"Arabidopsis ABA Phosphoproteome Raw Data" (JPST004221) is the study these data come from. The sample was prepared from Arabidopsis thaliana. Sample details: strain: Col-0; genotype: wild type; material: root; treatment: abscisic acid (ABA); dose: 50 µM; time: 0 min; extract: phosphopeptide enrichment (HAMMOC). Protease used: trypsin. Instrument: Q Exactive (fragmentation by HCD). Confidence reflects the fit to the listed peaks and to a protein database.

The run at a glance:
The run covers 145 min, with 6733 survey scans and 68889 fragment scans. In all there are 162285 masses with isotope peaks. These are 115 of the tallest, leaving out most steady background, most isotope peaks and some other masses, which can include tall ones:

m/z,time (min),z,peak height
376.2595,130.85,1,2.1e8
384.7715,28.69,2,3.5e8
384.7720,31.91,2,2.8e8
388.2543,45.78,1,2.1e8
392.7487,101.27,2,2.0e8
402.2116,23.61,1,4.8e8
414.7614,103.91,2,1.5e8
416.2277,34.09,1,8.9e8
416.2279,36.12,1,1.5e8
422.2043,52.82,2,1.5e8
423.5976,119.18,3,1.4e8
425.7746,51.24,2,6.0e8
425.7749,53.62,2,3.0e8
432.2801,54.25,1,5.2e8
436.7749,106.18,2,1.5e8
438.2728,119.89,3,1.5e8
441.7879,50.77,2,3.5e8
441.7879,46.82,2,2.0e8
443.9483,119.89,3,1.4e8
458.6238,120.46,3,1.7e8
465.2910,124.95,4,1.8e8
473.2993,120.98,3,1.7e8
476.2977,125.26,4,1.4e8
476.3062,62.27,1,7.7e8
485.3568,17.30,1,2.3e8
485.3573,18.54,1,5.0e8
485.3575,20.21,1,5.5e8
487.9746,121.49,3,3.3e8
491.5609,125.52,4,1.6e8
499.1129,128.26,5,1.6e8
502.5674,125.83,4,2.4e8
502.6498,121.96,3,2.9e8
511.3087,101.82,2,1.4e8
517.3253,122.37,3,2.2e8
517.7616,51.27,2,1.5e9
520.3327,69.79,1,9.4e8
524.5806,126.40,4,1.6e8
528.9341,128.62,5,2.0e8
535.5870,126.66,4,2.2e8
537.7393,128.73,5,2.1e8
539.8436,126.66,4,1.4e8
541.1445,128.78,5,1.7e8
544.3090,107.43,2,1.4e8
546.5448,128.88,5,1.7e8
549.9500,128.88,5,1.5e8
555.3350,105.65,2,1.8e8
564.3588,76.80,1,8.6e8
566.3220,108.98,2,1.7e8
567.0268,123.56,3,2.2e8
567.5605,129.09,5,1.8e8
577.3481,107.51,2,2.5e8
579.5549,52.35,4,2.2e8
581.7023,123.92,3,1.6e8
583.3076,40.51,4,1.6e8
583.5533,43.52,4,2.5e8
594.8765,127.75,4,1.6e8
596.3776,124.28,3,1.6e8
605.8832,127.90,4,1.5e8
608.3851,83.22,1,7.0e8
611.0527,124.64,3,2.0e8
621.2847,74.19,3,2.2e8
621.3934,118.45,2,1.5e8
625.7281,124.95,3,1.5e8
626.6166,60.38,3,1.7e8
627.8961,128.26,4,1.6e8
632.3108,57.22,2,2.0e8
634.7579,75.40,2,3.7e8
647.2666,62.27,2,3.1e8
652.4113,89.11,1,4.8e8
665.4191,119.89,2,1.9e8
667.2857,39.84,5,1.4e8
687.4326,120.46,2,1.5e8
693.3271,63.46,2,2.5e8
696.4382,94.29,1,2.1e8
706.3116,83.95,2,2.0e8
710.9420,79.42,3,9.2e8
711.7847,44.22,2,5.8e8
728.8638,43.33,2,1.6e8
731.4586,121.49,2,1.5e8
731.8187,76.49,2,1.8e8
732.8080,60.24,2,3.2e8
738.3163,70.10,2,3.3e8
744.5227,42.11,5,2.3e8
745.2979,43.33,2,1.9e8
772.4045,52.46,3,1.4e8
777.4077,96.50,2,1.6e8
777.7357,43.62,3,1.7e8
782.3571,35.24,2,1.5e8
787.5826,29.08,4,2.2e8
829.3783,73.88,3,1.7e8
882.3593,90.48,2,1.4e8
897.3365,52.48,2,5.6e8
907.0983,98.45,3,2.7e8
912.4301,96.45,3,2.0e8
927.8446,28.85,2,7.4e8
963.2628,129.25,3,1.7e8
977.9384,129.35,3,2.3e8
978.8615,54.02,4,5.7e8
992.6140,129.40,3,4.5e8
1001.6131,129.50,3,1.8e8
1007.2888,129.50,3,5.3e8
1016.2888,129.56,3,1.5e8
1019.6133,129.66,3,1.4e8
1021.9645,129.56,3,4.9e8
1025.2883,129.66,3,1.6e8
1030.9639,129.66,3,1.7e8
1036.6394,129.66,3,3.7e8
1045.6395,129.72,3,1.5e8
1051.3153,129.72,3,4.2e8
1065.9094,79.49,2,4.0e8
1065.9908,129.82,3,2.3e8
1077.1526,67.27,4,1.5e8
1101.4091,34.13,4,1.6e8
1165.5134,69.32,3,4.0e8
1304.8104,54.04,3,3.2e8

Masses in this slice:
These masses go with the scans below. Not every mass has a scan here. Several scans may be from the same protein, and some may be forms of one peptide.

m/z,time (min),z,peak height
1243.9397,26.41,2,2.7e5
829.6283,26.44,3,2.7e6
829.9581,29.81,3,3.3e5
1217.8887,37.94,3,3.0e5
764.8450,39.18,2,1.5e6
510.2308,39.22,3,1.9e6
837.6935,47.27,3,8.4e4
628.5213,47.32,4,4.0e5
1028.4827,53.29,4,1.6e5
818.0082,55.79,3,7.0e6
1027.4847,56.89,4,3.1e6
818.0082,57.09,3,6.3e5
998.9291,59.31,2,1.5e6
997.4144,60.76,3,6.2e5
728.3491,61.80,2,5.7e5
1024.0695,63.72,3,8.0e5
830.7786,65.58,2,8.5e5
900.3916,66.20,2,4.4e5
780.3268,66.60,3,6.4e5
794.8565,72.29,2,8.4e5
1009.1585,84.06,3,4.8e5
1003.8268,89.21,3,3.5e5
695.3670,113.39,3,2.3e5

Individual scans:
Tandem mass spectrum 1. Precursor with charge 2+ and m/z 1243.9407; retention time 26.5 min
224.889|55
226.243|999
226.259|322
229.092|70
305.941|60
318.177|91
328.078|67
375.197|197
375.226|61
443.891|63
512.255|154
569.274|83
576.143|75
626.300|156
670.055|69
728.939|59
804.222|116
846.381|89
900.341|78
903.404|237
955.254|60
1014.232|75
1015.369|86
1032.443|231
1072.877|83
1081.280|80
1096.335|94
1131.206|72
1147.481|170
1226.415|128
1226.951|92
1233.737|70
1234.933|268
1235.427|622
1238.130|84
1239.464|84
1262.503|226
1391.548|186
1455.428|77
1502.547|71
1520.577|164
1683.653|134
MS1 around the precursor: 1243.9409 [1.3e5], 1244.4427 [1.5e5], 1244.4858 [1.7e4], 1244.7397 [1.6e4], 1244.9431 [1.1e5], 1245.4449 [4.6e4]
Peptide call: NNDDDDDYEEDDEGGYGGHGGGGK
Assignment confidence: 0.99
Protein: glucan endo-1,3-beta-D-glucosidase (At5g15870, Q9LFT3)
Annotated peaks:
| m/z | ion |
|---|---|
| 229.09 | b2 |
| 318.18 | y4 |
| 375.20 | y5 |
| 512.26 | y6 |
| 569.27 | y7 |
| 626.30 | y8 |
| 804.22 | b7 |
| 846.38 | y10 |
| 903.40 | y11 |
| 1032.44 | y12 |
| 1096.34 | b9 |
| 1147.48 | y13 |
| 1234.93 | precursor-H2O 2+ |
| 1235.43 | precursor-NH3 2+ |
| 1262.50 | y14 |
| 1391.55 | y15 |
| 1455.43 | b12 |
| 1520.58 | y16 |
| 1683.65 | y17 |

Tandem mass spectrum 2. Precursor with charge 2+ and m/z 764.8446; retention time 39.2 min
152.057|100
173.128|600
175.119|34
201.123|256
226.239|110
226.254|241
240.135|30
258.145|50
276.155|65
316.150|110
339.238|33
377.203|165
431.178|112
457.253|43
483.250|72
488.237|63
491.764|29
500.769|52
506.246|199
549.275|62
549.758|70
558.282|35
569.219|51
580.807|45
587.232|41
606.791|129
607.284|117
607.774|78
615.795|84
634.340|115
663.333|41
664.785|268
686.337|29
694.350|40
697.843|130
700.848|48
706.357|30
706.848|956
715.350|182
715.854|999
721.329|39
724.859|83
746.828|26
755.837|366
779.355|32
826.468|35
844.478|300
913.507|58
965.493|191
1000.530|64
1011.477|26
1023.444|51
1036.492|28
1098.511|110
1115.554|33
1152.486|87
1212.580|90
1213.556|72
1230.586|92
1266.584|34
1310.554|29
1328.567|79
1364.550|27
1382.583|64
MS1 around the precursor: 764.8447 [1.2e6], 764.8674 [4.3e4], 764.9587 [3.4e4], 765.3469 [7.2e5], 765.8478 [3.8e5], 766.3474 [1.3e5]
Peptide call: SLDDSS(+79.97)PLKETEK
Assignment confidence: 0.99
Protein: T8F5.5 protein (T8F5.5, O80799)
Annotated peaks:
| m/z | ion |
|---|---|
| 173.13 | a2 |
| 201.12 | b2 |
| 258.15 | y2-H2O |
| 276.16 | y2 |
| 316.15 | b3 |
| 339.24 | int PLK |
| 377.20 | y3 |
| 431.18 | b4 |
| 457.25 | y8-H3PO4 2+ |
| 488.24 | y4-H2O |
| 500.77 | y9-H3PO4 2+ |
| 506.25 | y4 |
| 549.76 | y9 2+ |
| 558.28 | y10-H3PO4 2+ |
| 587.23 | b6-H3PO4 |
| 615.80 | y11-H3PO4 2+ |
| 634.34 | y5 |
| 664.79 | y11 2+ |
| 715.85 | precursor-H3PO4 2+ |
| 721.33 | y12 2+ |
| 755.84 | precursor-H2O 2+ |
| 826.47 | y7-H2O |
| 844.48 | y7 |
| 913.51 | y8-H3PO4 |
| 1000.53 | y9-H3PO4 |
| 1011.48 | y8 |
| 1023.44 | b9 |
| 1098.51 | y9 |
| 1115.55 | y10-H3PO4 |
| 1152.49 | b10 |
| 1230.59 | y11-H3PO4 |
| 1310.55 | y11-H2O |
| 1328.57 | y11 |
| 1364.55 | b12-H2O |
| 1382.58 | b12 |

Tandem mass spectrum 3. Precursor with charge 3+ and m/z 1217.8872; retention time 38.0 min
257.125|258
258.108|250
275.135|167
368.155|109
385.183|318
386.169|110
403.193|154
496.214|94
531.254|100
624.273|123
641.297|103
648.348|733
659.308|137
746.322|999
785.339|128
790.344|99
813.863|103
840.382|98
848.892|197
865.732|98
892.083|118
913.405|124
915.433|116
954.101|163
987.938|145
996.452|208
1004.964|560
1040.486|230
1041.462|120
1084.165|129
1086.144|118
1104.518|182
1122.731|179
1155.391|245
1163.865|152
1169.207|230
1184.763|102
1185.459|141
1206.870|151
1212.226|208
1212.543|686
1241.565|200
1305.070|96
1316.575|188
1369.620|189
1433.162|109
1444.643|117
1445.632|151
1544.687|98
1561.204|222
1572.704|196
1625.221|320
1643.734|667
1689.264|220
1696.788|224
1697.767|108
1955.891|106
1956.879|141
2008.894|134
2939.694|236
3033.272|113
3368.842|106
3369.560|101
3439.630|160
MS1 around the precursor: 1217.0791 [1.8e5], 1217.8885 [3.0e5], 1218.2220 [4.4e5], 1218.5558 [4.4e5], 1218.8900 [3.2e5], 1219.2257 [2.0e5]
Peptide call: GNYAQNHQQQFQQAPSQPHQYQQQQQQQQQ
Assignment confidence: 0.99
Protein: DEAD-box ATP-dependent RNA helicase 8 (RH8, Q8RXK6)
Annotated peaks:
| m/z | ion |
|---|---|
| 257.13 | y2-H2O |
| 258.11 | y2-NH3 |
| 275.14 | y2 |
| 385.18 | y3-H2O |
| 386.17 | y3-NH3 |
| 403.19 | y3 |
| 531.25 | y4 |
| 659.31 | y5 |
| 785.34 | b7 |
| 813.86 | b14-NH3 2+ |
| 840.38 | y13-NH3 2+ |
| 848.89 | y13 2+ |
| 913.41 | b8 |
| 915.43 | y7 |
| 996.45 | y16-NH3 2+ |
| 1004.96 | y16 2+ |
| 1040.49 | y17 2+ |
| 1041.46 | b9 |
| 1104.52 | y18 2+ |
| 1212.23 | precursor-NH3 3+ |
| 1305.07 | b22 2+ |
| 1316.58 | b11 |
| 1433.16 | b24 2+ |
| 1444.64 | b12 |
| 1445.63 | y11-NH3 |
| 1561.20 | b26 2+ |
| 1572.70 | b13 |
| 1625.22 | b27 2+ |
| 1643.73 | b14 |
| 1689.26 | b28 2+ |
| 1696.79 | y13 |
| 1955.89 | b17 |
| 1956.88 | b17 isotope |
| 2008.89 | y16 |

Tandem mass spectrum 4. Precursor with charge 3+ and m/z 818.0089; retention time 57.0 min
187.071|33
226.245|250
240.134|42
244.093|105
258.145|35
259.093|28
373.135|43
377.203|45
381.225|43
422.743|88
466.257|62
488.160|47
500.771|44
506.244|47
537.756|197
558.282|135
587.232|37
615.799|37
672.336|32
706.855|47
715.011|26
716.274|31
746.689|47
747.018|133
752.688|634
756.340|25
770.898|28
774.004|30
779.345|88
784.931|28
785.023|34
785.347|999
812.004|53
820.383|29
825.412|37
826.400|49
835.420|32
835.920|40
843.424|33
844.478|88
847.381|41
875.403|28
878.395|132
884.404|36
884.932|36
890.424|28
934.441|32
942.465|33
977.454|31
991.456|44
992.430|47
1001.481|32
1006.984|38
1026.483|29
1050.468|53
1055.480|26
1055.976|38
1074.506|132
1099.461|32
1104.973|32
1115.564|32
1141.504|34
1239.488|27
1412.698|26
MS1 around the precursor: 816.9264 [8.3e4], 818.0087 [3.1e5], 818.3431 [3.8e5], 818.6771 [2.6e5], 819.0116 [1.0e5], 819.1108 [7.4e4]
Relative to scan 2, the neutral mass is about 923.33 Da heavier. Recurring here: that scan's y3, y4 and y7. Moved by the same mass: scan 2's b3 to 1239.49 (b11 here).
Peptide call: GGEEDVEKS(+79.97)LDDS(+79.97)SPLKETEK
Assignment confidence: 0.65
Close rivals: GGEEDVEKS(+79.97)LDDSS(+79.97)PLKETEK (confidence 0.30)
Localization is not certain.
Protein: T8F5.5 protein (T8F5.5, O80799)
Annotated peaks, assuming the first:
| m/z | ion |
|---|---|
| 187.07 | int GE |
| 244.09 | b3 |
| 258.15 | y2-H2O |
| 259.09 | int EE |
| 373.14 | b4 |
| 377.20 | y3 |
| 422.74 | y7 2+ |
| 466.26 | y8 2+ |
| 488.16 | b5 |
| 500.77 | y9-H3PO4 2+ |
| 506.24 | y4 |
| 558.28 | y10-H3PO4 2+ |
| 587.23 | b6 |
| 615.80 | y11-H3PO4 2+ |
| 672.34 | y12-H3PO4 2+ |
| 716.27 | b7 |
| 785.35 | precursor-H3PO4 3+ |
| 812.00 | precursor-H2O 3+ |
| 844.48 | y7 |
| 884.40 | y15-H3PO4 2+ |
| 991.46 | y17-H3PO4 2+ |
| 1026.48 | b10-H3PO4 |
| 1055.98 | y18-H3PO4 2+ |
| 1104.97 | y18 2+ |
| 1115.56 | y10-H3PO4 |
| 1141.50 | b11-H3PO4 |
| 1239.49 | b11 |

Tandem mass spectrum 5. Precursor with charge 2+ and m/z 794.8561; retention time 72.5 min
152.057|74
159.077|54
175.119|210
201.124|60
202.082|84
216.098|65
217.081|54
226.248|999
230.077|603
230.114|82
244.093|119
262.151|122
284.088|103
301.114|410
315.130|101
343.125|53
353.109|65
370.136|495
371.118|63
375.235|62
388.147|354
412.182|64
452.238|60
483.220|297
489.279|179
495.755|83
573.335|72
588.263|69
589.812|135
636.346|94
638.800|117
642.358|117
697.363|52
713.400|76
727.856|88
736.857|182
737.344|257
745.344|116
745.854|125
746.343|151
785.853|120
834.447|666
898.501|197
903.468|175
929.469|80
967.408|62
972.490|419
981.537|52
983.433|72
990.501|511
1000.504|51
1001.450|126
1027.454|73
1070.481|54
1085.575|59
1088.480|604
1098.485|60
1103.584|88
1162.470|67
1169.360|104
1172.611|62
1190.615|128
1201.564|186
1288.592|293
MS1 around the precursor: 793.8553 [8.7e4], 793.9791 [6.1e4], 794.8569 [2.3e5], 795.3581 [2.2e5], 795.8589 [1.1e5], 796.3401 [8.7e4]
Peptide call: NDASISS(+79.97)PTFNLSR
Assignment confidence: 0.99
Protein: UPF0496 protein At3g19330 (At3g19330, Q9LT84)
Annotated peaks:
| m/z | ion |
|---|---|
| 159.08 | int AS |
| 175.12 | y1 |
| 201.12 | int SI |
| 202.08 | a2 |
| 230.08 | b2 |
| 262.15 | y2 |
| 284.09 | b3-NH3 |
| 301.11 | b3 |
| 370.14 | b4-H2O |
| 371.12 | b4-NH3 |
| 375.24 | y3 |
| 388.15 | b4 |
| 452.24 | y8-H3PO4 2+ |
| 483.22 | b5-H2O |
| 489.28 | y4 |
| 495.76 | y9-H3PO4 2+ |
| 588.26 | b6 |
| 636.35 | y5 |
| 785.85 | precursor-H2O 2+ |
| 834.45 | y7 |
| 903.47 | y8-H3PO4 |
| 983.43 | y8-H2O |
| 990.50 | y9-H3PO4 |
| 1001.45 | y8 |
| 1088.48 | y9 |
| 1103.58 | y10-H3PO4 |
| 1190.62 | y11-H3PO4 |
| 1201.56 | y10 |
| 1288.59 | y11 |

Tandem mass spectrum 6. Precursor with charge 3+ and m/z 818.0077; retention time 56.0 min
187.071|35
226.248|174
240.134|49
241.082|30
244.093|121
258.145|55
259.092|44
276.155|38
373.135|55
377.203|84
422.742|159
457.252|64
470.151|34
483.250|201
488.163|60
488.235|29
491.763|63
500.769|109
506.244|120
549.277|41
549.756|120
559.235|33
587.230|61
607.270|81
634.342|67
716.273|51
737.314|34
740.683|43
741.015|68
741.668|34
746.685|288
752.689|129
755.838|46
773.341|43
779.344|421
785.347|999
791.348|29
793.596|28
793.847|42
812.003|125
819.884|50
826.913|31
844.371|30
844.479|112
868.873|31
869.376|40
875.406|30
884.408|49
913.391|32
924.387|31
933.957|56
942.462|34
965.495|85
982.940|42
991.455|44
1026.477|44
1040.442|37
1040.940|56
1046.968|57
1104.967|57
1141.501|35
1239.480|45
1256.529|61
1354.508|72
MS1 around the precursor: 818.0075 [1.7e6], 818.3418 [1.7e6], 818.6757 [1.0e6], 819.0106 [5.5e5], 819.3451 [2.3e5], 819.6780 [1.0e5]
Relative to scan 2, the neutral mass is about 923.33 Da heavier. The peaks in common include scan 2's y2, y3, y4, y5, y7 and y9 2+. Moved by the same mass: scan 2's b3 to 1239.48 (b11 here), b4 to 1354.51 (b12 here).
Peptide call: GGEEDVEKS(+79.97)LDDSS(+79.97)PLKETEK
Assignment confidence: 0.95
Protein: T8F5.5 protein (T8F5.5, O80799)
Annotated peaks:
| m/z | ion |
|---|---|
| 187.07 | int GE |
| 241.08 | int EE-H2O |
| 244.09 | b3 |
| 258.15 | y2-H2O |
| 259.09 | int EE |
| 276.16 | y2 |
| 373.14 | b4 |
| 377.20 | y3 |
| 422.74 | y7 2+ |
| 457.25 | y8-H3PO4 2+ |
| 470.15 | b5-H2O |
| 488.16 | b5 |
| 488.24 | y4-H2O |
| 500.77 | y9-H3PO4 2+ |
| 506.24 | y4 |
| 549.76 | y9 2+ |
| 559.24 | a6 |
| 587.23 | b6 |
| 607.27 | y10 2+ |
| 634.34 | y5 |
| 716.27 | b7 |
| 755.84 | y13-H3PO4 2+ |
| 785.35 | precursor-H3PO4 3+ |
| 812.00 | precursor-H2O 3+ |
| 819.88 | y14-H3PO4 2+ |
| 844.37 | b8 |
| 844.48 | y7 |
| 868.87 | y14 2+ |
| 869.38 | y14 2+ isotope |
| 884.41 | y15-H3PO4 2+ |
| 913.39 | b9-H3PO4 |
| 924.39 | y15-H2O 2+ |
| 982.94 | y16 2+ |
| 991.46 | y17-H3PO4 2+ |
| 1026.48 | b10-H3PO4 |
| 1040.44 | y17 2+ |
| 1040.94 | y17 2+ isotope |
| 1104.97 | y18 2+ |
| 1141.50 | b11-H3PO4 |
| 1239.48 | b11 |
| 1256.53 | b12-H3PO4 |
| 1354.51 | b12 |

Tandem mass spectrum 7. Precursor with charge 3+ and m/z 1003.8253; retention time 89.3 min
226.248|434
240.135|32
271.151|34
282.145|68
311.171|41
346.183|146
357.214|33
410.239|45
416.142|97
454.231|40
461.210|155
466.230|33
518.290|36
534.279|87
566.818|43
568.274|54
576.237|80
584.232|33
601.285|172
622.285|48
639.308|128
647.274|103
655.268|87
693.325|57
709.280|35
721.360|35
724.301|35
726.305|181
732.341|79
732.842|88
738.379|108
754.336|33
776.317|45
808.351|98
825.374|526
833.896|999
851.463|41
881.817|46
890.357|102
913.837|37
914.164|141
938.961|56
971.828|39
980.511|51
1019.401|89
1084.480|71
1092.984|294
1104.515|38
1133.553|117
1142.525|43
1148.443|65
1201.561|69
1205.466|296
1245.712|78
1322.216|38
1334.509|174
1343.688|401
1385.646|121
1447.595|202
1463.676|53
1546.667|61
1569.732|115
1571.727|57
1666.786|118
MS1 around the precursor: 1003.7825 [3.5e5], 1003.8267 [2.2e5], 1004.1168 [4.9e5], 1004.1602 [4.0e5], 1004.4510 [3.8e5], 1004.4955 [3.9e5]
Peptide call: NRPPS(+79.97)PPPPLPLPPSPSPPPSQQMSSSR
Assignment confidence: 0.90
Protein: glucan endo-1,3-beta-D-glucosidase (At5g15870, Q9LFT3)
Annotated peaks:
| m/z | ion |
|---|---|
| 271.15 | b2 |
| 282.15 | int PPS |
| 466.23 | int PPSPS |
| 518.29 | b10-H3PO4 2+ |
| 534.28 | b5-H3PO4 |
| 566.82 | b11-H3PO4 2+ |
| 601.29 | y11 2+ |
| 693.33 | y13 2+ |
| 808.35 | b7-H2O |
| 833.90 | y16 2+ |
| 938.96 | y18 2+ |
| 1104.52 | y10 |
| 1133.55 | b10 |
| 1201.56 | y11 |
| 1245.71 | b12-H3PO4 |
| 1343.69 | b12 |
| 1385.65 | y13 |
| 1569.73 | y15 |
| 1666.79 | y16 |

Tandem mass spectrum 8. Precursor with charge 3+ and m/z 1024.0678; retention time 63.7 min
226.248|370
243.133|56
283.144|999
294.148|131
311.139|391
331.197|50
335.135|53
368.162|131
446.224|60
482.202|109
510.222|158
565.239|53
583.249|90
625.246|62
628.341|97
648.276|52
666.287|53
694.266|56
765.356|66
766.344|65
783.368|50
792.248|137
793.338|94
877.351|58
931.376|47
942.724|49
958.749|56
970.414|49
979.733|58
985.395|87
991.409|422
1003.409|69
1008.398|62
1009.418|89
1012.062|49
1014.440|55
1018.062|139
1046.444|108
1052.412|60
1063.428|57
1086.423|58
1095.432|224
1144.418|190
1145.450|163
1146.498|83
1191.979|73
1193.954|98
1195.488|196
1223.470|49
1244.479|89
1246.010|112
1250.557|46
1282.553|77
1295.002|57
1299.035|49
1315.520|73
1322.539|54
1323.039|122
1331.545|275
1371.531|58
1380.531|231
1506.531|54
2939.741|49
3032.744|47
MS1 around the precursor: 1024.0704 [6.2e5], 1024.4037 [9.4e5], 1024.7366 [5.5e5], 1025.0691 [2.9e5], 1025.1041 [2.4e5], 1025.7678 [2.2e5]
Peptide call: FYGNTTVSSTSAHLTNS(+79.97)DSEVS(+79.97)DSEM(+15.99)K
Assignment confidence: 0.65
Close rivals: FYGNTTVSSTSAHLT(+79.97)NSDSEVS(+79.97)DSEM(+15.99)K (confidence 0.25)
Localization is not certain.
Protein: CRAL-TRIO domain-containing protein (AXX17_At1g23260, A0A178W4T0)
Annotated peaks, assuming the first:
| m/z | ion |
|---|---|
| 283.14 | a2 |
| 294.15 | y2 |
| 311.14 | b2 |
| 335.14 | int YGN |
| 368.16 | b3 |
| 446.22 | y4-CH4SO |
| 482.20 | b4 |
| 510.22 | y4 |
| 565.24 | b5-H2O |
| 583.25 | b5 |
| 625.25 | y5 |
| 666.29 | b6-H2O |
| 694.27 | y6-H3PO4 |
| 765.36 | b7-H2O |
| 766.34 | b7-NH3 |
| 783.37 | b7 |
| 792.25 | y6 |
| 793.34 | y7-H3PO4 |
| 991.41 | precursor-H3PO4 3+ |
| 1008.40 | y18-H3PO4 2+ |
| 1009.42 | y9-H3PO4 |
| 1018.06 | precursor-H2O 3+ |
| 1095.43 | y20-H3PO4 2+ |
| 1144.42 | y20 2+ |
| 1193.95 | y21 2+ |
| 1195.49 | y22-H3PO4 2+ |
| 1223.47 | b22 2+ |
| 1244.48 | y22 2+ |
| 1246.01 | y23-H3PO4 2+ |
| 1295.00 | y23 2+ |
| 1331.55 | y25-H3PO4 2+ |
| 1371.53 | y25-H2O 2+ |
| 1380.53 | y25 2+ |
| 1506.53 | y13-H3PO4 |

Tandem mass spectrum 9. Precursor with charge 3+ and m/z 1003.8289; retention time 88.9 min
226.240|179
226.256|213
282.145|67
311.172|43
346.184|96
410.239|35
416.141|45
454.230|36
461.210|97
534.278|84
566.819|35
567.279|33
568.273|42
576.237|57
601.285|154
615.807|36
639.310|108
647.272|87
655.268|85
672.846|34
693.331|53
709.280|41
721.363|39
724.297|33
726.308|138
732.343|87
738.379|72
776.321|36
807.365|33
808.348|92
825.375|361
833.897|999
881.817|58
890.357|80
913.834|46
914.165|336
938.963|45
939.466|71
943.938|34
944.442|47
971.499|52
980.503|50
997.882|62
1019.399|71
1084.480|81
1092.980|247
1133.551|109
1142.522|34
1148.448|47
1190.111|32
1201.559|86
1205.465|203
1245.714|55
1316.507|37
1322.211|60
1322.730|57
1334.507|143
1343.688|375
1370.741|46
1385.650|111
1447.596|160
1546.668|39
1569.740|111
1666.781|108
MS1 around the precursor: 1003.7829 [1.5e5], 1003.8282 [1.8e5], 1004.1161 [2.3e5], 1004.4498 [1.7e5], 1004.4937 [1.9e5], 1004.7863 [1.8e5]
The same precursor as scan 7 and at about the same time. Recurring here: scan 7's y11, y11 2+, y13, y13 2+, y15, y16, y16 2+ and y18 2+.
Peptide call: NRPPS(+79.97)PPPPLPLPPSPSPPPSQQMSSSR
Assignment confidence: 0.90
Protein: glucan endo-1,3-beta-D-glucosidase (At5g15870, Q9LFT3)
Annotated peaks:
| m/z | ion |
|---|---|
| 282.15 | int PPS |
| 534.28 | b5-H3PO4 |
| 566.82 | b11-H3PO4 2+ |
| 567.28 | b10 2+ |
| 601.29 | y11 2+ |
| 615.81 | b11 2+ |
| 693.33 | y13 2+ |
| 808.35 | b7-H2O |
| 825.38 | y16-NH3 2+ |
| 833.90 | y16 2+ |
| 938.96 | y18 2+ |
| 939.47 | y18 2+ isotope |
| 1133.55 | b10 |
| 1201.56 | y11 |
| 1245.71 | b12-H3PO4 |
| 1343.69 | b12 |
| 1385.65 | y13 |
| 1569.74 | y15 |
| 1666.78 | y16 |

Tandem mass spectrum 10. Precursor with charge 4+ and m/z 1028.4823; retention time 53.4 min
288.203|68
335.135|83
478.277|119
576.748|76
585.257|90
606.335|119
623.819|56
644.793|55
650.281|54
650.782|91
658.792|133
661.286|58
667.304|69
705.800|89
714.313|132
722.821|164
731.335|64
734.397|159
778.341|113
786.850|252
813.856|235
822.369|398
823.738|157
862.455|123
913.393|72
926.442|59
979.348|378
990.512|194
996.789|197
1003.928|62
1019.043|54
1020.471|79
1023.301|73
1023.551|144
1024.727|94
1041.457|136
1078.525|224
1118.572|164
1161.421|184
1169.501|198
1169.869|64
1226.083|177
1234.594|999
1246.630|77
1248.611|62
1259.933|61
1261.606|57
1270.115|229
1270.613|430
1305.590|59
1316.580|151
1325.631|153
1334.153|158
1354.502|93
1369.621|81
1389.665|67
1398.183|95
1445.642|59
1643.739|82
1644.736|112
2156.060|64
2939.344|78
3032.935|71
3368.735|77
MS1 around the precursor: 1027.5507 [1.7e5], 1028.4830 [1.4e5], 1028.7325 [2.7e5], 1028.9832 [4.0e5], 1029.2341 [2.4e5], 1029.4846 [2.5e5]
Relative to scan 3, the neutral mass is about 459.26 Da heavier. Shared peaks include that scan's b8, b9, b11 and b14. Shifted by that mass: scan 3's y2 to 734.40 (y5 here), y3 to 862.46 (y6 here), y4 to 990.51 (y7 here), y5 to 1118.57 (y8 here), y13 to 2156.06 (y16 here).
Peptide call: GNYAQNHQQQFQQAPSQPHQYQQQQQQQQQW(+3.99)LR
Assignment confidence: 0.90
Protein: DEAD-box ATP-dependent RNA helicase 8 (RH8, Q8RXK6)
Annotated peaks:
| m/z | ion |
|---|---|
| 288.20 | y2 |
| 335.14 | b3 |
| 478.28 | y3 |
| 576.75 | b10-NH3 2+ |
| 585.26 | b10 2+ |
| 606.34 | y4 |
| 623.82 | y9 2+ |
| 650.28 | b11-NH3 2+ |
| 658.79 | b11 2+ |
| 714.31 | b12-NH3 2+ |
| 722.82 | b12 2+ |
| 734.40 | y5 |
| 778.34 | b13-NH3 2+ |
| 786.85 | b13 2+ |
| 813.86 | b14-NH3 2+ |
| 822.37 | b14 2+ |
| 862.46 | y6 |
| 913.39 | b8 |
| 990.51 | y7 |
| 1041.46 | b9 |
| 1078.53 | y16 2+ |
| 1118.57 | y8 |
| 1169.50 | b10 |
| 1226.08 | y19-NH3 2+ |
| 1234.59 | y19 2+ |
| 1246.63 | y9 |
| 1261.61 | y20-NH3 2+ |
| 1270.12 | y20 2+ |
| 1270.61 | y20 2+ isotope |
| 1316.58 | b11 |
| 1325.63 | y21-NH3 2+ |
| 1334.15 | y21 2+ |
| 1389.67 | y22-NH3 2+ |
| 1398.18 | y22 2+ |
| 1643.74 | b14 |
| 1644.74 | b14 isotope |
| 2156.06 | y16 |

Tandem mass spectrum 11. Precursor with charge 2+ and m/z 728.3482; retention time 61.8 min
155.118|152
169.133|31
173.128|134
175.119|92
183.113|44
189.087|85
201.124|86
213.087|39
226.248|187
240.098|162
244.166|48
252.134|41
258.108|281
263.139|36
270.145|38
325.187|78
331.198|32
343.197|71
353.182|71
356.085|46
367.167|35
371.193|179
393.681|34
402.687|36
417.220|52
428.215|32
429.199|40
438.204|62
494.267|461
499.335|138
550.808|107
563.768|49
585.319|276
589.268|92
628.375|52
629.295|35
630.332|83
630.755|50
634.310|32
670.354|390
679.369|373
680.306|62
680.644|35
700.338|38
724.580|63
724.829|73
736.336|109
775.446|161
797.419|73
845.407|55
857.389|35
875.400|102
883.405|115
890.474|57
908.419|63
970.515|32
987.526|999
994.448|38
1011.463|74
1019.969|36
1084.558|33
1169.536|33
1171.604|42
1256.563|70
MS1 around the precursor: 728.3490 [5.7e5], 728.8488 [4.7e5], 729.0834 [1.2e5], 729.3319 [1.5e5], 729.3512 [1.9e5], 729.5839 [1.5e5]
Peptide call: unidentified

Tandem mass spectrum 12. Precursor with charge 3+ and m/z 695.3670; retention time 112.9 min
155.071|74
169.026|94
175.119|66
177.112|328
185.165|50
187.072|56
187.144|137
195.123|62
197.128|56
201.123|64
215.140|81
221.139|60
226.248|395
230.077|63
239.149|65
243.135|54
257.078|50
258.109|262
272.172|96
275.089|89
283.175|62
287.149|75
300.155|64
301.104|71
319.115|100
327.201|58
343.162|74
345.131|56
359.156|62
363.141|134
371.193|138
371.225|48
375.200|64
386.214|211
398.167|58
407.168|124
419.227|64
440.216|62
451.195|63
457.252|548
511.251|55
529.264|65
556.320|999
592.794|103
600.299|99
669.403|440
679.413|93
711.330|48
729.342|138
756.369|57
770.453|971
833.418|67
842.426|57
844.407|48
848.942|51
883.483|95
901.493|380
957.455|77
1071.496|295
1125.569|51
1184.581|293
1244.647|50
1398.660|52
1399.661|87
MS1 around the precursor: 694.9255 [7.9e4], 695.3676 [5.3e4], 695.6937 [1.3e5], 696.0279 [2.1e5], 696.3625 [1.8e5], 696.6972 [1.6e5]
Peptide call: unassigned

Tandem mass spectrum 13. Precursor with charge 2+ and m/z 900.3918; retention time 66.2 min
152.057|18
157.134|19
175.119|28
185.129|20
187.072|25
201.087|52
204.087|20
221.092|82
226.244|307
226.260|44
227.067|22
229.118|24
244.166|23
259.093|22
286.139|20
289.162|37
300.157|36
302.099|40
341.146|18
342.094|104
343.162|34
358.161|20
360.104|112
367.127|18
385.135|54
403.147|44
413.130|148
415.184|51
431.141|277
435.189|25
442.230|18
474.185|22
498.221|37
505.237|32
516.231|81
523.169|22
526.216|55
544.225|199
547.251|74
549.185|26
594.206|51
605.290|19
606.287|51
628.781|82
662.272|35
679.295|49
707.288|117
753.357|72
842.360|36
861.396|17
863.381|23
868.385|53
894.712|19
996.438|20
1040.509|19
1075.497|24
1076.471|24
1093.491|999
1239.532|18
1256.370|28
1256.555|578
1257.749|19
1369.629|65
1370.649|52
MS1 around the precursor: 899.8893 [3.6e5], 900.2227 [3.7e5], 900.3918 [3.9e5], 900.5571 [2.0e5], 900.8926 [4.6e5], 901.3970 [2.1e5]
Peptide call: EDDAIYPQDFTSENR
Assignment confidence: 0.99
Protein: glucan endo-1,3-beta-D-glucosidase (At5g15870, Q9LFT3)
Annotated peaks:
| m/z | ion |
|---|---|
| 157.13 | int AI-CO |
| 175.12 | y1 |
| 185.13 | int AI |
| 187.07 | int DA |
| 227.07 | b2-H2O |
| 289.16 | y2 |
| 300.16 | int DAI |
| 302.10 | int DDA |
| 341.15 | int PQD |
| 342.09 | b3-H2O |
| 360.10 | b3 |
| 403.15 | a4 |
| 413.13 | b4-H2O |
| 415.18 | int DDAI |
| 431.14 | b4 |
| 505.24 | y4 |
| 516.23 | a5 |
| 526.22 | b5-H2O |
| 544.23 | b5 |
| 547.25 | y9 2+ |
| 606.29 | y5 |
| 628.78 | y10 2+ |
| 679.30 | a6 |
| 707.29 | b6 |
| 753.36 | y6 |
| 868.39 | y7 |
| 996.44 | y8 |
| 1076.47 | y9-NH3 |
| 1093.49 | y9 |
| 1239.53 | y10-NH3 |
| 1256.56 | y10 |
| 1369.63 | y11 |

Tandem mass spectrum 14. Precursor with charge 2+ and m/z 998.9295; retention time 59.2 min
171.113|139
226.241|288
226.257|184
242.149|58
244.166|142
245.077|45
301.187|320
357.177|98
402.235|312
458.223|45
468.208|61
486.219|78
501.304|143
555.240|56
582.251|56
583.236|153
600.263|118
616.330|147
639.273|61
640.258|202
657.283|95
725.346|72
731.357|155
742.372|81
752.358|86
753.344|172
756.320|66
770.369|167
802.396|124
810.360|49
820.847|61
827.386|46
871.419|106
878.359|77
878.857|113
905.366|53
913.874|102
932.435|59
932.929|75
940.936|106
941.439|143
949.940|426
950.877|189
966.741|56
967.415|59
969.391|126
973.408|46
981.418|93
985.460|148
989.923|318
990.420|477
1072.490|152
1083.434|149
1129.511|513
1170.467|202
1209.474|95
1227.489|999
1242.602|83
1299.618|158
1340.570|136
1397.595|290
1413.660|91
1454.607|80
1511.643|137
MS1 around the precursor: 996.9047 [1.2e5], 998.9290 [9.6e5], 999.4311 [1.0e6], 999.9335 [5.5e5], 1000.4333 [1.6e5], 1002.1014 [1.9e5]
Peptide call: GLADENGLGSNS(+79.97)ADDVTGPK
Assignment confidence: 0.99
Protein: T8F5.5 protein (T8F5.5, O80799)
Annotated peaks:
| m/z | ion |
|---|---|
| 171.11 | b2 |
| 242.15 | b3 |
| 244.17 | y2 |
| 245.08 | int DE |
| 301.19 | y3 |
| 357.18 | b4 |
| 402.24 | y4 |
| 458.22 | a5 |
| 468.21 | b5-H2O |
| 486.22 | b5 |
| 501.30 | y5 |
| 582.25 | b6-H2O |
| 583.24 | b6-NH3 |
| 600.26 | b6 |
| 616.33 | y6 |
| 639.27 | b7-H2O |
| 640.26 | b7-NH3 |
| 657.28 | b7 |
| 731.36 | y7 |
| 742.37 | a8 |
| 752.36 | b8-H2O |
| 753.34 | b8-NH3 |
| 756.32 | y15 2+ |
| 770.37 | b8 |
| 802.40 | y8 |
| 810.36 | b9-NH3 |
| 820.85 | y16 2+ |
| 827.39 | b9 |
| 871.42 | y9-H3PO4 |
| 878.36 | y17 2+ |
| 878.86 | y17 2+ isotope |
| 905.37 | y18-NH3 2+ |
| 913.87 | y18 2+ |
| 949.94 | precursor-H3PO4 2+ |
| 969.39 | y9 |
| 985.46 | y10-H3PO4 |
| 989.92 | precursor-H2O 2+ |
| 990.42 | precursor-NH3 2+ |
| 1072.49 | y11-H3PO4 |
| 1083.43 | y10 |
| 1129.51 | y12-H3PO4 |
| 1170.47 | y11 |
| 1209.47 | y12-H2O |
| 1227.49 | y12 |
| 1242.60 | y13-H3PO4 |
| 1299.62 | y14-H3PO4 |
| 1340.57 | y13 |
| 1397.60 | y14 |
| 1413.66 | y15-H3PO4 |
| 1511.64 | y15 |

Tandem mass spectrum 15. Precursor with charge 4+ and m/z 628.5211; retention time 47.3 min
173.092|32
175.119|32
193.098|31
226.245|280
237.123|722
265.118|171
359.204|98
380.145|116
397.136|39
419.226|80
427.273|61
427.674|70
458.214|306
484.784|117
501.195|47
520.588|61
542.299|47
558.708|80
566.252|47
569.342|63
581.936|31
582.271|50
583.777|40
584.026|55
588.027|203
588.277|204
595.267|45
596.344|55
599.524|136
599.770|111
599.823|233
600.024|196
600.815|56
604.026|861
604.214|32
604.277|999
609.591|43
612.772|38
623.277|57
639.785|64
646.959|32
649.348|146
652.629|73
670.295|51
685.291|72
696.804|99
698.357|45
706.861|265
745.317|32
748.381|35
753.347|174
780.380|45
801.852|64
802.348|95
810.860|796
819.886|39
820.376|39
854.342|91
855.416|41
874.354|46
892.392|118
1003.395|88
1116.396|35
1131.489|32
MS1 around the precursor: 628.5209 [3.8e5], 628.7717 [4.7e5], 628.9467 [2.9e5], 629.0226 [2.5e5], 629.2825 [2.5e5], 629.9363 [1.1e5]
Peptide call: RWDPDS(+79.97)DM(+15.99)DVDDDRKPIPSR
Assignment confidence: 0.99
Protein: Histone deacetylase 19 (HDA19, O22446)
Annotated peaks:
| m/z | ion |
|---|---|
| 175.12 | y1 |
| 359.20 | y3 |
| 427.27 | y7 2+ |
| 427.67 | b7-H3PO4 2+ |
| 458.21 | b3 |
| 484.78 | y8 2+ |
| 501.20 | b8-H3PO4 2+ |
| 520.59 | y13 3+ |
| 542.30 | y9 2+ |
| 558.71 | b9-H3PO4 2+ |
| 569.34 | y5 |
| 604.03 | precursor-H3PO4 4+ |
| 604.28 | precursor-H3PO4 4+ isotope |
| 649.35 | y11 2+ |
| 670.30 | b5 |
| 685.29 | y17 3+ |
| 706.86 | y12 2+ |
| 748.38 | y13-CH4SO 2+ |
| 780.38 | y13 2+ |
| 854.34 | b7-H3PO4 |
| 1116.40 | b9-H3PO4 |

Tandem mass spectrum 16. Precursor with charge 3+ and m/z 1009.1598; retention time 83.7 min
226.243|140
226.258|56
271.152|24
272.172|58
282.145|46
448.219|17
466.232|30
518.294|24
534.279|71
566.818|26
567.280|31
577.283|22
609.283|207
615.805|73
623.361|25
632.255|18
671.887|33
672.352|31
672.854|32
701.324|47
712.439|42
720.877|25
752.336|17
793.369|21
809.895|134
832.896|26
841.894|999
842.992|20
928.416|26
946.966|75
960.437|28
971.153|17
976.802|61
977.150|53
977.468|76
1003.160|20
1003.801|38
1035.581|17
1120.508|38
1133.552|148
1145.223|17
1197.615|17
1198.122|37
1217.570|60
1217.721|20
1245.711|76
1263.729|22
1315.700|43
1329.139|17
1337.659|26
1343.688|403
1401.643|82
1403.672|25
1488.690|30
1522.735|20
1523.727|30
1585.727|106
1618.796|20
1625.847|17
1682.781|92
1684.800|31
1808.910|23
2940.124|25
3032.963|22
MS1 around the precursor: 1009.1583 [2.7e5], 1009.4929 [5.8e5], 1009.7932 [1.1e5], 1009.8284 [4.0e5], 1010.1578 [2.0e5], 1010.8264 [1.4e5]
Compared with scan 9, this peptide measures about 15.99 Da heavier. Shared peaks include that scan's b10, b10 2+, b11 2+ and b12. Moved by the same mass, divided by the ion's charge: scan 9's y11 to 1217.57, y11 2+ to 609.28, y13 to 1401.64, y13 2+ to 701.32, y15 to 1585.73.
Peptide call: NRPPS(+79.97)PPPPLPLPPSPSPPPSQQM(+15.99)SSSR
Assignment confidence: 0.90
Protein: glucan endo-1,3-beta-D-glucosidase (At5g15870, Q9LFT3)
Annotated peaks:
| m/z | ion |
|---|---|
| 271.15 | b2 |
| 282.15 | int PPS |
| 466.23 | int PPSPS |
| 518.29 | b10-H3PO4 2+ |
| 534.28 | b5-H3PO4 |
| 566.82 | b11-H3PO4 2+ |
| 567.28 | b10 2+ |
| 577.28 | y11-CH4SO 2+ |
| 609.28 | y11 2+ |
| 615.81 | b11 2+ |
| 623.36 | b12-H3PO4 2+ |
| 632.26 | b5 |
| 671.89 | b13-H3PO4 2+ |
| 672.35 | b12 2+ |
| 672.85 | b12 2+ isotope |
| 701.32 | y13 2+ |
| 720.88 | b13 2+ |
| 793.37 | y15 2+ |
| 809.90 | y16-CH4SO 2+ |
| 832.90 | y16-H2O 2+ |
| 841.89 | y16 2+ |
| 946.97 | y18 2+ |
| 1003.16 | precursor-H2O 3+ |
| 1035.58 | b10-H3PO4 |
| 1120.51 | y10 |
| 1133.55 | b10 |
| 1197.62 | y23 2+ |
| 1198.12 | y23 2+ isotope |
| 1217.57 | y11 |
| 1245.71 | b12-H3PO4 |
| 1315.70 | a12 |
| 1343.69 | b12 |
| 1401.64 | y13 |
| 1585.73 | y15 |
| 1682.78 | y16 |
| 1808.91 | b17 |

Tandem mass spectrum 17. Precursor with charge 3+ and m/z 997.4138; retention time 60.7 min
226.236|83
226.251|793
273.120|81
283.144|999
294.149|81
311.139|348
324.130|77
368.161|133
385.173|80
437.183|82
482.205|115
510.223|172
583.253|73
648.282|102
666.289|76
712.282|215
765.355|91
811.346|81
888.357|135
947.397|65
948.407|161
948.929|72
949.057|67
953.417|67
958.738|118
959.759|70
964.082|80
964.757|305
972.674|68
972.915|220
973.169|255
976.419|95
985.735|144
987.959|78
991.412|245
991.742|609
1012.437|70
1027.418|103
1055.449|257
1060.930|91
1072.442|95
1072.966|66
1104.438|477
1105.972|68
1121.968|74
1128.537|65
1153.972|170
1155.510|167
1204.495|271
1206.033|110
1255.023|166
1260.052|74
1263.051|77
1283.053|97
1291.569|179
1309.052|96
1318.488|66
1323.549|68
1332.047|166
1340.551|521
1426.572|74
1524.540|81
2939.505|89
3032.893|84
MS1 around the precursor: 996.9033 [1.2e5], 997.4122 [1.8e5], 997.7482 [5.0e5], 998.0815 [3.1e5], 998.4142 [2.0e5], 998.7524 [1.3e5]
Peptide call: FYGNTTVSSTSAHLTNS(+79.97)DSEVSDSEM(+15.99)K
Assignment confidence: 0.70
Close rivals: FYGNTTVSSTSAHLT(+79.97)NSDSEVSDSEM(+15.99)K (confidence 0.20)
Localization is not certain.
Protein: CRAL-TRIO domain-containing protein (AXX17_At1g23260, A0A178W4T0)
Annotated peaks, assuming the first:
| m/z | ion |
|---|---|
| 273.12 | int GNT |
| 283.14 | a2 |
| 294.15 | y2 |
| 311.14 | b2 |
| 368.16 | b3 |
| 482.21 | b4 |
| 510.22 | y4 |
| 583.25 | b5 |
| 648.28 | y6-CH4SO |
| 666.29 | b6-H2O |
| 712.28 | y6 |
| 765.36 | b7-H2O |
| 811.35 | y7 |
| 964.76 | precursor-H3PO4 3+ |
| 991.41 | precursor-H2O 3+ |
| 991.74 | precursor-NH3 3+ |
| 1027.42 | y9 |
| 1055.45 | y20-H3PO4 2+ |
| 1060.93 | y19 2+ |
| 1072.44 | y20-CH4SO 2+ |
| 1104.44 | y20 2+ |
| 1121.97 | y21-CH4SO 2+ |
| 1153.97 | y21 2+ |
| 1155.51 | y22-H3PO4 2+ |
| 1204.50 | y22 2+ |
| 1206.03 | y23-H3PO4 2+ |
| 1255.02 | y23 2+ |
| 1263.05 | y24-H3PO4 2+ |
| 1291.57 | y25-H3PO4 2+ |
| 1332.05 | y25-NH3 2+ |
| 1340.55 | y25 2+ |
| 1426.57 | y13-H3PO4 |
| 1524.54 | y13 |

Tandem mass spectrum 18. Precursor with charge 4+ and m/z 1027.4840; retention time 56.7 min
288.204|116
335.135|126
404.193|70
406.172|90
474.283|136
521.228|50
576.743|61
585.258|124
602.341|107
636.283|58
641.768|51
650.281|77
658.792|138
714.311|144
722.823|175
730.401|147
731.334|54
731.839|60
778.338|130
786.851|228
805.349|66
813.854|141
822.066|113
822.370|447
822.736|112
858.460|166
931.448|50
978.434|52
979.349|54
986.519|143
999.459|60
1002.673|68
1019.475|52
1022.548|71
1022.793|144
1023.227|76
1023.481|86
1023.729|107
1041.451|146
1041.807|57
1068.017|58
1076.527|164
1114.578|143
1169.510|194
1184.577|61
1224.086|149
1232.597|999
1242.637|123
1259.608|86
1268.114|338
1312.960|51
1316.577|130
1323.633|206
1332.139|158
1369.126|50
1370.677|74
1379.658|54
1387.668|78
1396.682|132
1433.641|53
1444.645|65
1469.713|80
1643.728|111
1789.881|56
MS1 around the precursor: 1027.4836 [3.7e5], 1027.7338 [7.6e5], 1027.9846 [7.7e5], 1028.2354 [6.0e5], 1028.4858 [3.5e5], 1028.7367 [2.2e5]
Compared with scan 10, this peptide measures about 3.99 Da lighter. Recurring here: that scan's b10 2+, b11, b11 2+, b12 2+, b13 2+, b14, b14 2+ and y2. Moved by the same mass: that scan's y3 to 474.28, y4 to 602.34, y5 to 730.40, y6 to 858.46, y7 to 986.52.
Peptide call: GNYAQNHQQQFQQAPSQPHQYQQQQQQQQQWLR
Assignment confidence: 0.99
Protein: DEAD-box ATP-dependent RNA helicase 8 (RH8, Q8RXK6)
Annotated peaks:
| m/z | ion |
|---|---|
| 288.20 | y2 |
| 335.14 | b3 |
| 404.19 | int QQF |
| 406.17 | b4 |
| 474.28 | y3 |
| 521.23 | b9 2+ |
| 576.74 | b10-NH3 2+ |
| 585.26 | b10 2+ |
| 602.34 | y4 |
| 650.28 | b11-NH3 2+ |
| 658.79 | b11 2+ |
| 714.31 | b12-NH3 2+ |
| 722.82 | b12 2+ |
| 730.40 | y5 |
| 778.34 | b13-NH3 2+ |
| 786.85 | b13 2+ |
| 813.85 | b14-NH3 2+ |
| 822.07 | y19 3+ |
| 822.37 | b14 2+ |
| 858.46 | y6 |
| 978.43 | b17 2+ |
| 986.52 | y7 |
| 1023.23 | precursor-NH3 4+ |
| 1023.48 | precursor-NH3 4+ isotope |
| 1023.73 | precursor-NH3 4+ 2nd isotope |
| 1041.45 | b9 |
| 1068.02 | y16-NH3 2+ |
| 1076.53 | y16 2+ |
| 1114.58 | y8 |
| 1169.51 | b10 |
| 1224.09 | y19-NH3 2+ |
| 1232.60 | y19 2+ |
| 1242.64 | y9 |
| 1259.61 | y20-NH3 2+ |
| 1268.11 | y20 2+ |
| 1316.58 | b11 |
| 1323.63 | y21-NH3 2+ |
| 1332.14 | y21 2+ |
| 1369.13 | b23 2+ |
| 1387.67 | y22-NH3 2+ |
| 1444.65 | b12 |
| 1469.71 | y23 2+ |
| 1643.73 | b14 |
| 1789.88 | y13 |

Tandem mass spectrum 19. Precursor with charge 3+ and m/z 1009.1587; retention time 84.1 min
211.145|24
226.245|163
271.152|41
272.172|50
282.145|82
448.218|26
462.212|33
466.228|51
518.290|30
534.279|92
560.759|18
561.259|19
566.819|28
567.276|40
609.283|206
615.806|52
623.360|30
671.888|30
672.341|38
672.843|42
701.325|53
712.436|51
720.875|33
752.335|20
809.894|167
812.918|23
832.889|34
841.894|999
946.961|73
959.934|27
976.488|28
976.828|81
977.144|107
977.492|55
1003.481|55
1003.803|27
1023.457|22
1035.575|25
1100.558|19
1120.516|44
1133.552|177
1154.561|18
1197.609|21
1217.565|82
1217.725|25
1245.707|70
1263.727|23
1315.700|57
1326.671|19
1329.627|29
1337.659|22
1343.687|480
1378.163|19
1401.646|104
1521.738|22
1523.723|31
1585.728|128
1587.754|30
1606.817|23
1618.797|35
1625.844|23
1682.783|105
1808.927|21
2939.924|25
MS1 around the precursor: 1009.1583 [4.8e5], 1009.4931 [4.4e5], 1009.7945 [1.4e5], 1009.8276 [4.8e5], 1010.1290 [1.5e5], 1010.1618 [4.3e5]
Same precursor as scan 16 and at about the same time. Recurring here: that scan's y11 2+, y13, y13 2+, y15, y16, y16 2+, y18 2+ and y23 2+.
Peptide call: NRPPS(+79.97)PPPPLPLPPSPSPPPSQQM(+15.99)SSSR
Assignment confidence: 0.90
Protein: glucan endo-1,3-beta-D-glucosidase (At5g15870, Q9LFT3)
Annotated peaks:
| m/z | ion |
|---|---|
| 211.15 | int PL |
| 271.15 | b2 |
| 282.15 | int PPS |
| 462.21 | b8 2+ |
| 466.23 | int PPSPS |
| 518.29 | b10-H3PO4 2+ |
| 534.28 | b5-H3PO4 |
| 560.76 | y10 2+ |
| 561.26 | y10 2+ isotope |
| 566.82 | b11-H3PO4 2+ |
| 567.28 | b10 2+ |
| 609.28 | y11 2+ |
| 615.81 | b11 2+ |
| 623.36 | b12-H3PO4 2+ |
| 671.89 | b13-H3PO4 2+ |
| 701.33 | y13 2+ |
| 720.88 | b13 2+ |
| 809.89 | y16-CH4SO 2+ |
| 812.92 | b15 2+ |
| 832.89 | y16-H2O 2+ |
| 841.89 | y16 2+ |
| 946.96 | y18 2+ |
| 1003.48 | precursor-NH3 3+ |
| 1023.46 | y9 |
| 1035.58 | b10-H3PO4 |
| 1100.56 | y21 2+ |
| 1120.52 | y10 |
| 1133.55 | b10 |
| 1197.61 | y23 2+ |
| 1217.57 | y11 |
| 1245.71 | b12-H3PO4 |
| 1315.70 | a12 |
| 1326.67 | b12-NH3 |
| 1329.63 | y25 2+ |
| 1343.69 | b12 |
| 1378.16 | y26 2+ |
| 1401.65 | y13 |
| 1521.74 | y15-CH4SO |
| 1585.73 | y15 |
| 1606.82 | b15-H2O |
| 1682.78 | y16 |
| 1808.93 | b17 |

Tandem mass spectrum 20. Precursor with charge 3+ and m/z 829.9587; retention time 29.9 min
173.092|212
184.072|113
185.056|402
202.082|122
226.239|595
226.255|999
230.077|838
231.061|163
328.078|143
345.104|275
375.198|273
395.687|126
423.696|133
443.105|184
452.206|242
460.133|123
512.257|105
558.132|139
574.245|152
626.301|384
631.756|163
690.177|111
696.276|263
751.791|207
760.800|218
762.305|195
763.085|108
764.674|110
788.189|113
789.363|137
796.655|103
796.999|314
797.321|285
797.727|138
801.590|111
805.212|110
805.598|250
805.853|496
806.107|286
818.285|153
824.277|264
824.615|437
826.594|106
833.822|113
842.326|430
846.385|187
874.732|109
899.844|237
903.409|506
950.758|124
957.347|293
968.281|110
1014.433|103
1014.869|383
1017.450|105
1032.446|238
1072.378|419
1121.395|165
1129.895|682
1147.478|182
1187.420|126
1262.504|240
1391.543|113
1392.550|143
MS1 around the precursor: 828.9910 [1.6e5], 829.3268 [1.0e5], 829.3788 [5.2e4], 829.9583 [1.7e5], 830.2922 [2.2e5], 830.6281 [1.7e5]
Compared with scan 1, this peptide measures about 0.99 Da heavier. The peaks in common include scan 1's y6, y8, y10, y11, y12, y13, y14 and y15. Moved by the same mass: scan 1's b2 to 230.08, b7 to 805.21.
Peptide call: N(+0.98)NDDDDDYEEDDEGGYGGHGGGGK
Assignment confidence: 0.55
Close rivals: NN(+0.98)DDDDDYEEDDEGGYGGHGGGGK (confidence 0.45)
Localization is not certain.
Protein: glucan endo-1,3-beta-D-glucosidase (At5g15870, Q9LFT3)
Annotated peaks, assuming the first:
| m/z | ion |
|---|---|
| 202.08 | a2 |
| 230.08 | b2 |
| 231.06 | int DD |
| 328.08 | b3-NH3 |
| 345.10 | b3 |
| 375.20 | y5 |
| 423.70 | y10 2+ |
| 443.11 | b4-NH3 |
| 452.21 | y11 2+ |
| 460.13 | b4 |
| 512.26 | y6 |
| 558.13 | b5-NH3 |
| 574.25 | y13 2+ |
| 626.30 | y8 |
| 631.76 | y14 2+ |
| 690.18 | b6 |
| 696.28 | y15 2+ |
| 751.79 | y16-H2O 2+ |
| 760.80 | y16 2+ |
| 788.19 | b7-NH3 |
| 789.36 | y9 |
| 805.21 | b7 |
| 824.28 | precursor-NH3 3+ |
| 824.62 | precursor-NH3 3+ isotope |
| 833.82 | y17-NH3 2+ |
| 842.33 | y17 2+ |
| 846.39 | y10 |
| 899.84 | y18 2+ |
| 903.41 | y11 |
| 957.35 | y19 2+ |
| 968.28 | b8 |
| 1014.43 | y12-H2O |
| 1014.87 | y20 2+ |
| 1032.45 | y12 |
| 1072.38 | y21 2+ |
| 1121.40 | y22-NH3 2+ |
| 1129.90 | y22 2+ |
| 1147.48 | y13 |
| 1262.50 | y14 |
| 1391.54 | y15 |
| 1392.55 | y15 isotope |

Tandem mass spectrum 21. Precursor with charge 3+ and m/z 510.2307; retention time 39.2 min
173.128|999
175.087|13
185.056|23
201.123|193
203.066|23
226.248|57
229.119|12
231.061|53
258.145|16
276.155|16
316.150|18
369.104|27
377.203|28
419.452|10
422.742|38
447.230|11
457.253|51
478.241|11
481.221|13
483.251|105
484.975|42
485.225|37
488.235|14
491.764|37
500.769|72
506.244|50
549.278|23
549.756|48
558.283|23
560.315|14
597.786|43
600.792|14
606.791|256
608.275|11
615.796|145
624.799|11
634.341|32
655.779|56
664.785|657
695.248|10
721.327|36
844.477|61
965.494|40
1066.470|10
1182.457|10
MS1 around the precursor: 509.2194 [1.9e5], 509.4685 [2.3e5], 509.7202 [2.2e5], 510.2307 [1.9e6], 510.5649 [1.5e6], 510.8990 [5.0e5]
The same neutral mass as scan 2, in a different charge state and at about the same time. Shared peaks include that scan's y2, y3, y4, y5, y7, y9 2+, y11 2+ and y12 2+.
Peptide call: SLDDSS(+79.97)PLKETEK
Assignment confidence: 0.98
Protein: T8F5.5 protein (T8F5.5, O80799)
Annotated peaks:
| m/z | ion |
|---|---|
| 173.13 | a2 |
| 185.06 | int DS-H2O |
| 201.12 | b2 |
| 203.07 | int DS |
| 229.12 | int LD |
| 231.06 | int DD |
| 258.15 | y2-H2O |
| 276.16 | y2 |
| 316.15 | b3 |
| 377.20 | y3 |
| 422.74 | y7 2+ |
| 457.25 | y8-H3PO4 2+ |
| 481.22 | y12 3+ |
| 488.24 | y4-H2O |
| 500.77 | y9-H3PO4 2+ |
| 506.24 | y4 |
| 549.76 | y9 2+ |
| 558.28 | y10-H3PO4 2+ |
| 615.80 | y11-H3PO4 2+ |
| 634.34 | y5 |
| 655.78 | y11-H2O 2+ |
| 664.79 | y11 2+ |
| 721.33 | y12 2+ |
| 844.48 | y7 |

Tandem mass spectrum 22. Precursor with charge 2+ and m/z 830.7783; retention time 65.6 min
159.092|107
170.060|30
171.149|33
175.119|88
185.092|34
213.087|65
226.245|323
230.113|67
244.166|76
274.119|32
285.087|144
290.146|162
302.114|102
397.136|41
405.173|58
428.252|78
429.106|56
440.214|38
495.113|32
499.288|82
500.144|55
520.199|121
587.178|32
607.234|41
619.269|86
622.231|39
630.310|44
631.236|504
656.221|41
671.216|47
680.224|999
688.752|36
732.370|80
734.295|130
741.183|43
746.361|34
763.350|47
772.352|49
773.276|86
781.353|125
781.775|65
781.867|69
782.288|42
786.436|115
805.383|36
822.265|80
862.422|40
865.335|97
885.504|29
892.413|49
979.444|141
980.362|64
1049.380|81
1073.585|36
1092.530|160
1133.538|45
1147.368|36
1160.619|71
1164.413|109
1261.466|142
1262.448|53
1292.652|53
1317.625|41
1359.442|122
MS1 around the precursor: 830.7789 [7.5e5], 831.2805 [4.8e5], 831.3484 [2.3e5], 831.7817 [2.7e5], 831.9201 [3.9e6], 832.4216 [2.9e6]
Peptide call: WDPDS(+79.97)DMDVDDDR
Assignment confidence: 0.99
Protein: Histone deacetylase 19 (HDA19, O22446)
Annotated peaks:
| m/z | ion |
|---|---|
| 159.09 | imm W |
| 175.12 | y1 |
| 185.09 | int DP-CO |
| 213.09 | int DP |
| 274.12 | a2 |
| 290.15 | y2 |
| 302.11 | b2 |
| 405.17 | y3 |
| 495.11 | int DPDS(+79.97) |
| 520.20 | y4 |
| 619.27 | y5 |
| 631.24 | y11-H3PO4 2+ |
| 671.22 | y11-H2O 2+ |
| 680.22 | y11 2+ |
| 688.75 | y12-H3PO4 2+ |
| 734.30 | y6 |
| 741.18 | int PDS(+79.97)DMD |
| 822.27 | precursor-NH3 2+ |
| 865.34 | y7 |
| 980.36 | y8 |
| 1049.38 | y9-H3PO4 |
| 1147.37 | y9 |
| 1164.41 | y10-H3PO4 |
| 1261.47 | y11-H3PO4 |
| 1359.44 | y11 |

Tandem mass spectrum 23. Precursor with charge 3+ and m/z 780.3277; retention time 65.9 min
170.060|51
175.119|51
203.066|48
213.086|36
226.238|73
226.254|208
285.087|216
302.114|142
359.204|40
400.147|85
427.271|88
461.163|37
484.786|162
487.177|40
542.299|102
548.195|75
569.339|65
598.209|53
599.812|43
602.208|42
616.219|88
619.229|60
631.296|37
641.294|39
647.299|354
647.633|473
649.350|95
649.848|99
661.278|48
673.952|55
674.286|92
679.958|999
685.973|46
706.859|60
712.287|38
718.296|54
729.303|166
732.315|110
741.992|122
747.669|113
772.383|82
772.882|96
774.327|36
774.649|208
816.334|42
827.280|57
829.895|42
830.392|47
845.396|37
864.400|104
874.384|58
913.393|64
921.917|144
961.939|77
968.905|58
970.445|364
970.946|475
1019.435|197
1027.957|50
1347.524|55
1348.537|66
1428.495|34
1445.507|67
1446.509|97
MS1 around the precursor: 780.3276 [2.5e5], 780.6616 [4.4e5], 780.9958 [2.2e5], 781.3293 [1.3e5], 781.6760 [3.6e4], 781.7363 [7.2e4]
Against scan 22, the neutral mass is about 678.42 Da heavier. The peaks in common include scan 22's b2 and y1. Moved by the same mass, divided by the ion's charge: that scan's y11 2+ to 1019.44 (y17 2+ here).
Peptide call: WDPDS(+79.97)DMDVDDDRKPIPSR
Assignment confidence: 0.99
Protein: Histone deacetylase 19 (HDA19, O22446)
Annotated peaks:
| m/z | ion |
|---|---|
| 175.12 | y1 |
| 302.11 | b2 |
| 359.20 | y3 |
| 427.27 | y7 2+ |
| 484.79 | y8 2+ |
| 542.30 | y9 2+ |
| 569.34 | y5 |
| 599.81 | y10 2+ |
| 649.35 | y11 2+ |
| 649.85 | y11 2+ isotope |
| 679.96 | y17 3+ |
| 706.86 | y12 2+ |
| 718.30 | y18 3+ |
| 747.67 | precursor-H3PO4 3+ |
| 772.38 | y13 2+ |
| 772.88 | y13 2+ isotope |
| 774.33 | precursor-H2O 3+ |
| 774.65 | precursor-NH3 3+ |
| 829.90 | y14 2+ |
| 830.39 | y14 2+ isotope |
| 864.40 | y15-H3PO4 2+ |
| 913.39 | y15 2+ |
| 921.92 | y16-H3PO4 2+ |
| 970.45 | y17-H3PO4 2+ |
| 970.95 | y17-H3PO4 2+ isotope |
| 1019.44 | y17 2+ |
| 1027.96 | y18-H3PO4 2+ |

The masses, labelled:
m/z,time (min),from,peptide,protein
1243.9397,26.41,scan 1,NNDDDDDYEEDDEGGYGGHGGGGK,"glucan endo-1,3-beta-D-glucosidase (Q9LFT3)"
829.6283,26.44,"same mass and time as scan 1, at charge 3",NNDDDDDYEEDDEGGYGGHGGGGK,"glucan endo-1,3-beta-D-glucosidase (Q9LFT3)"
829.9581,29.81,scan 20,N(+0.98)NDDDDDYEEDDEGGYGGHGGGGK (site uncertain),"glucan endo-1,3-beta-D-glucosidase (Q9LFT3)"
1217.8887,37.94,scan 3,GNYAQNHQQQFQQAPSQPHQYQQQQQQQQQ,RH8
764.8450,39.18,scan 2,SLDDSS(+79.97)PLKETEK,T8F5.5
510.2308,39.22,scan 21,SLDDSS(+79.97)PLKETEK,T8F5.5
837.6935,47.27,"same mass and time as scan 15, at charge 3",RWDPDS(+79.97)DM(+15.99)DVDDDRKPIPSR,HDA19
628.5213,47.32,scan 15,RWDPDS(+79.97)DM(+15.99)DVDDDRKPIPSR,HDA19
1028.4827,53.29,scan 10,GNYAQNHQQQFQQAPSQPHQYQQQQQQQQQW(+3.99)LR,RH8
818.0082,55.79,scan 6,GGEEDVEKS(+79.97)LDDSS(+79.97)PLKETEK,T8F5.5
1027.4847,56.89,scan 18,GNYAQNHQQQFQQAPSQPHQYQQQQQQQQQWLR,RH8
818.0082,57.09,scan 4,GGEEDVEKS(+79.97)LDDS(+79.97)SPLKETEK (site uncertain),T8F5.5
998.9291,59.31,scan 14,GLADENGLGSNS(+79.97)ADDVTGPK,T8F5.5
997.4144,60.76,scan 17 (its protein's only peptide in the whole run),FYGNTTVSSTSAHLTNS(+79.97)DSEVSDSEM(+15.99)K (site uncertain),CRAL-TRIO domain-containing protein (A0A178W4T0) (rests on one peptide)
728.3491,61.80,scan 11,unassigned,-
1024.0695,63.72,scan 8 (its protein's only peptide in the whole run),FYGNTTVSSTSAHLTNS(+79.97)DSEVS(+79.97)DSEM(+15.99)K (site uncertain),CRAL-TRIO domain-containing protein (A0A178W4T0) (rests on one peptide)
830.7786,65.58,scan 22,WDPDS(+79.97)DMDVDDDR,HDA19
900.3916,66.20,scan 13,EDDAIYPQDFTSENR,"glucan endo-1,3-beta-D-glucosidase (Q9LFT3)"
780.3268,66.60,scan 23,WDPDS(+79.97)DMDVDDDRKPIPSR,HDA19
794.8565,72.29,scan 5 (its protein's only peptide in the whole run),NDASISS(+79.97)PTFNLSR,At3g19330 (rests on one peptide)
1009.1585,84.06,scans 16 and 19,NRPPS(+79.97)PPPPLPLPPSPSPPPSQQM(+15.99)SSSR,"glucan endo-1,3-beta-D-glucosidase (Q9LFT3)"
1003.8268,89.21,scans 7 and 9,NRPPS(+79.97)PPPPLPLPPSPSPPPSQQMSSSR,"glucan endo-1,3-beta-D-glucosidase (Q9LFT3)"
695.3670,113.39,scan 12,unassigned,-

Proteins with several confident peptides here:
- Scans 1, 7, 9, 13, 16, 19 and 20: 3 peptides of glucan endo-1,3-beta-D-glucosidase (At5g15870, Q9LFT3). These scans cover residues 22-49, 589-603 and 713-736 of its 745 residues.
- Scans 2, 4, 6, 14 and 21: 3 peptides of T8F5.5 protein (T8F5.5, O80799). These scans cover residues 192-232 of its 605 residues.
- Scans 3, 10 and 18: 2 peptides of DEAD-box ATP-dependent RNA helicase 8 (RH8, Q8RXK6). These scans cover residues 42-74 of its 505 residues.
- Scans 15, 22 and 23: 3 peptides of Histone deacetylase 19 (HDA19, O22446). These scans cover residues 411-430 of its 501 residues.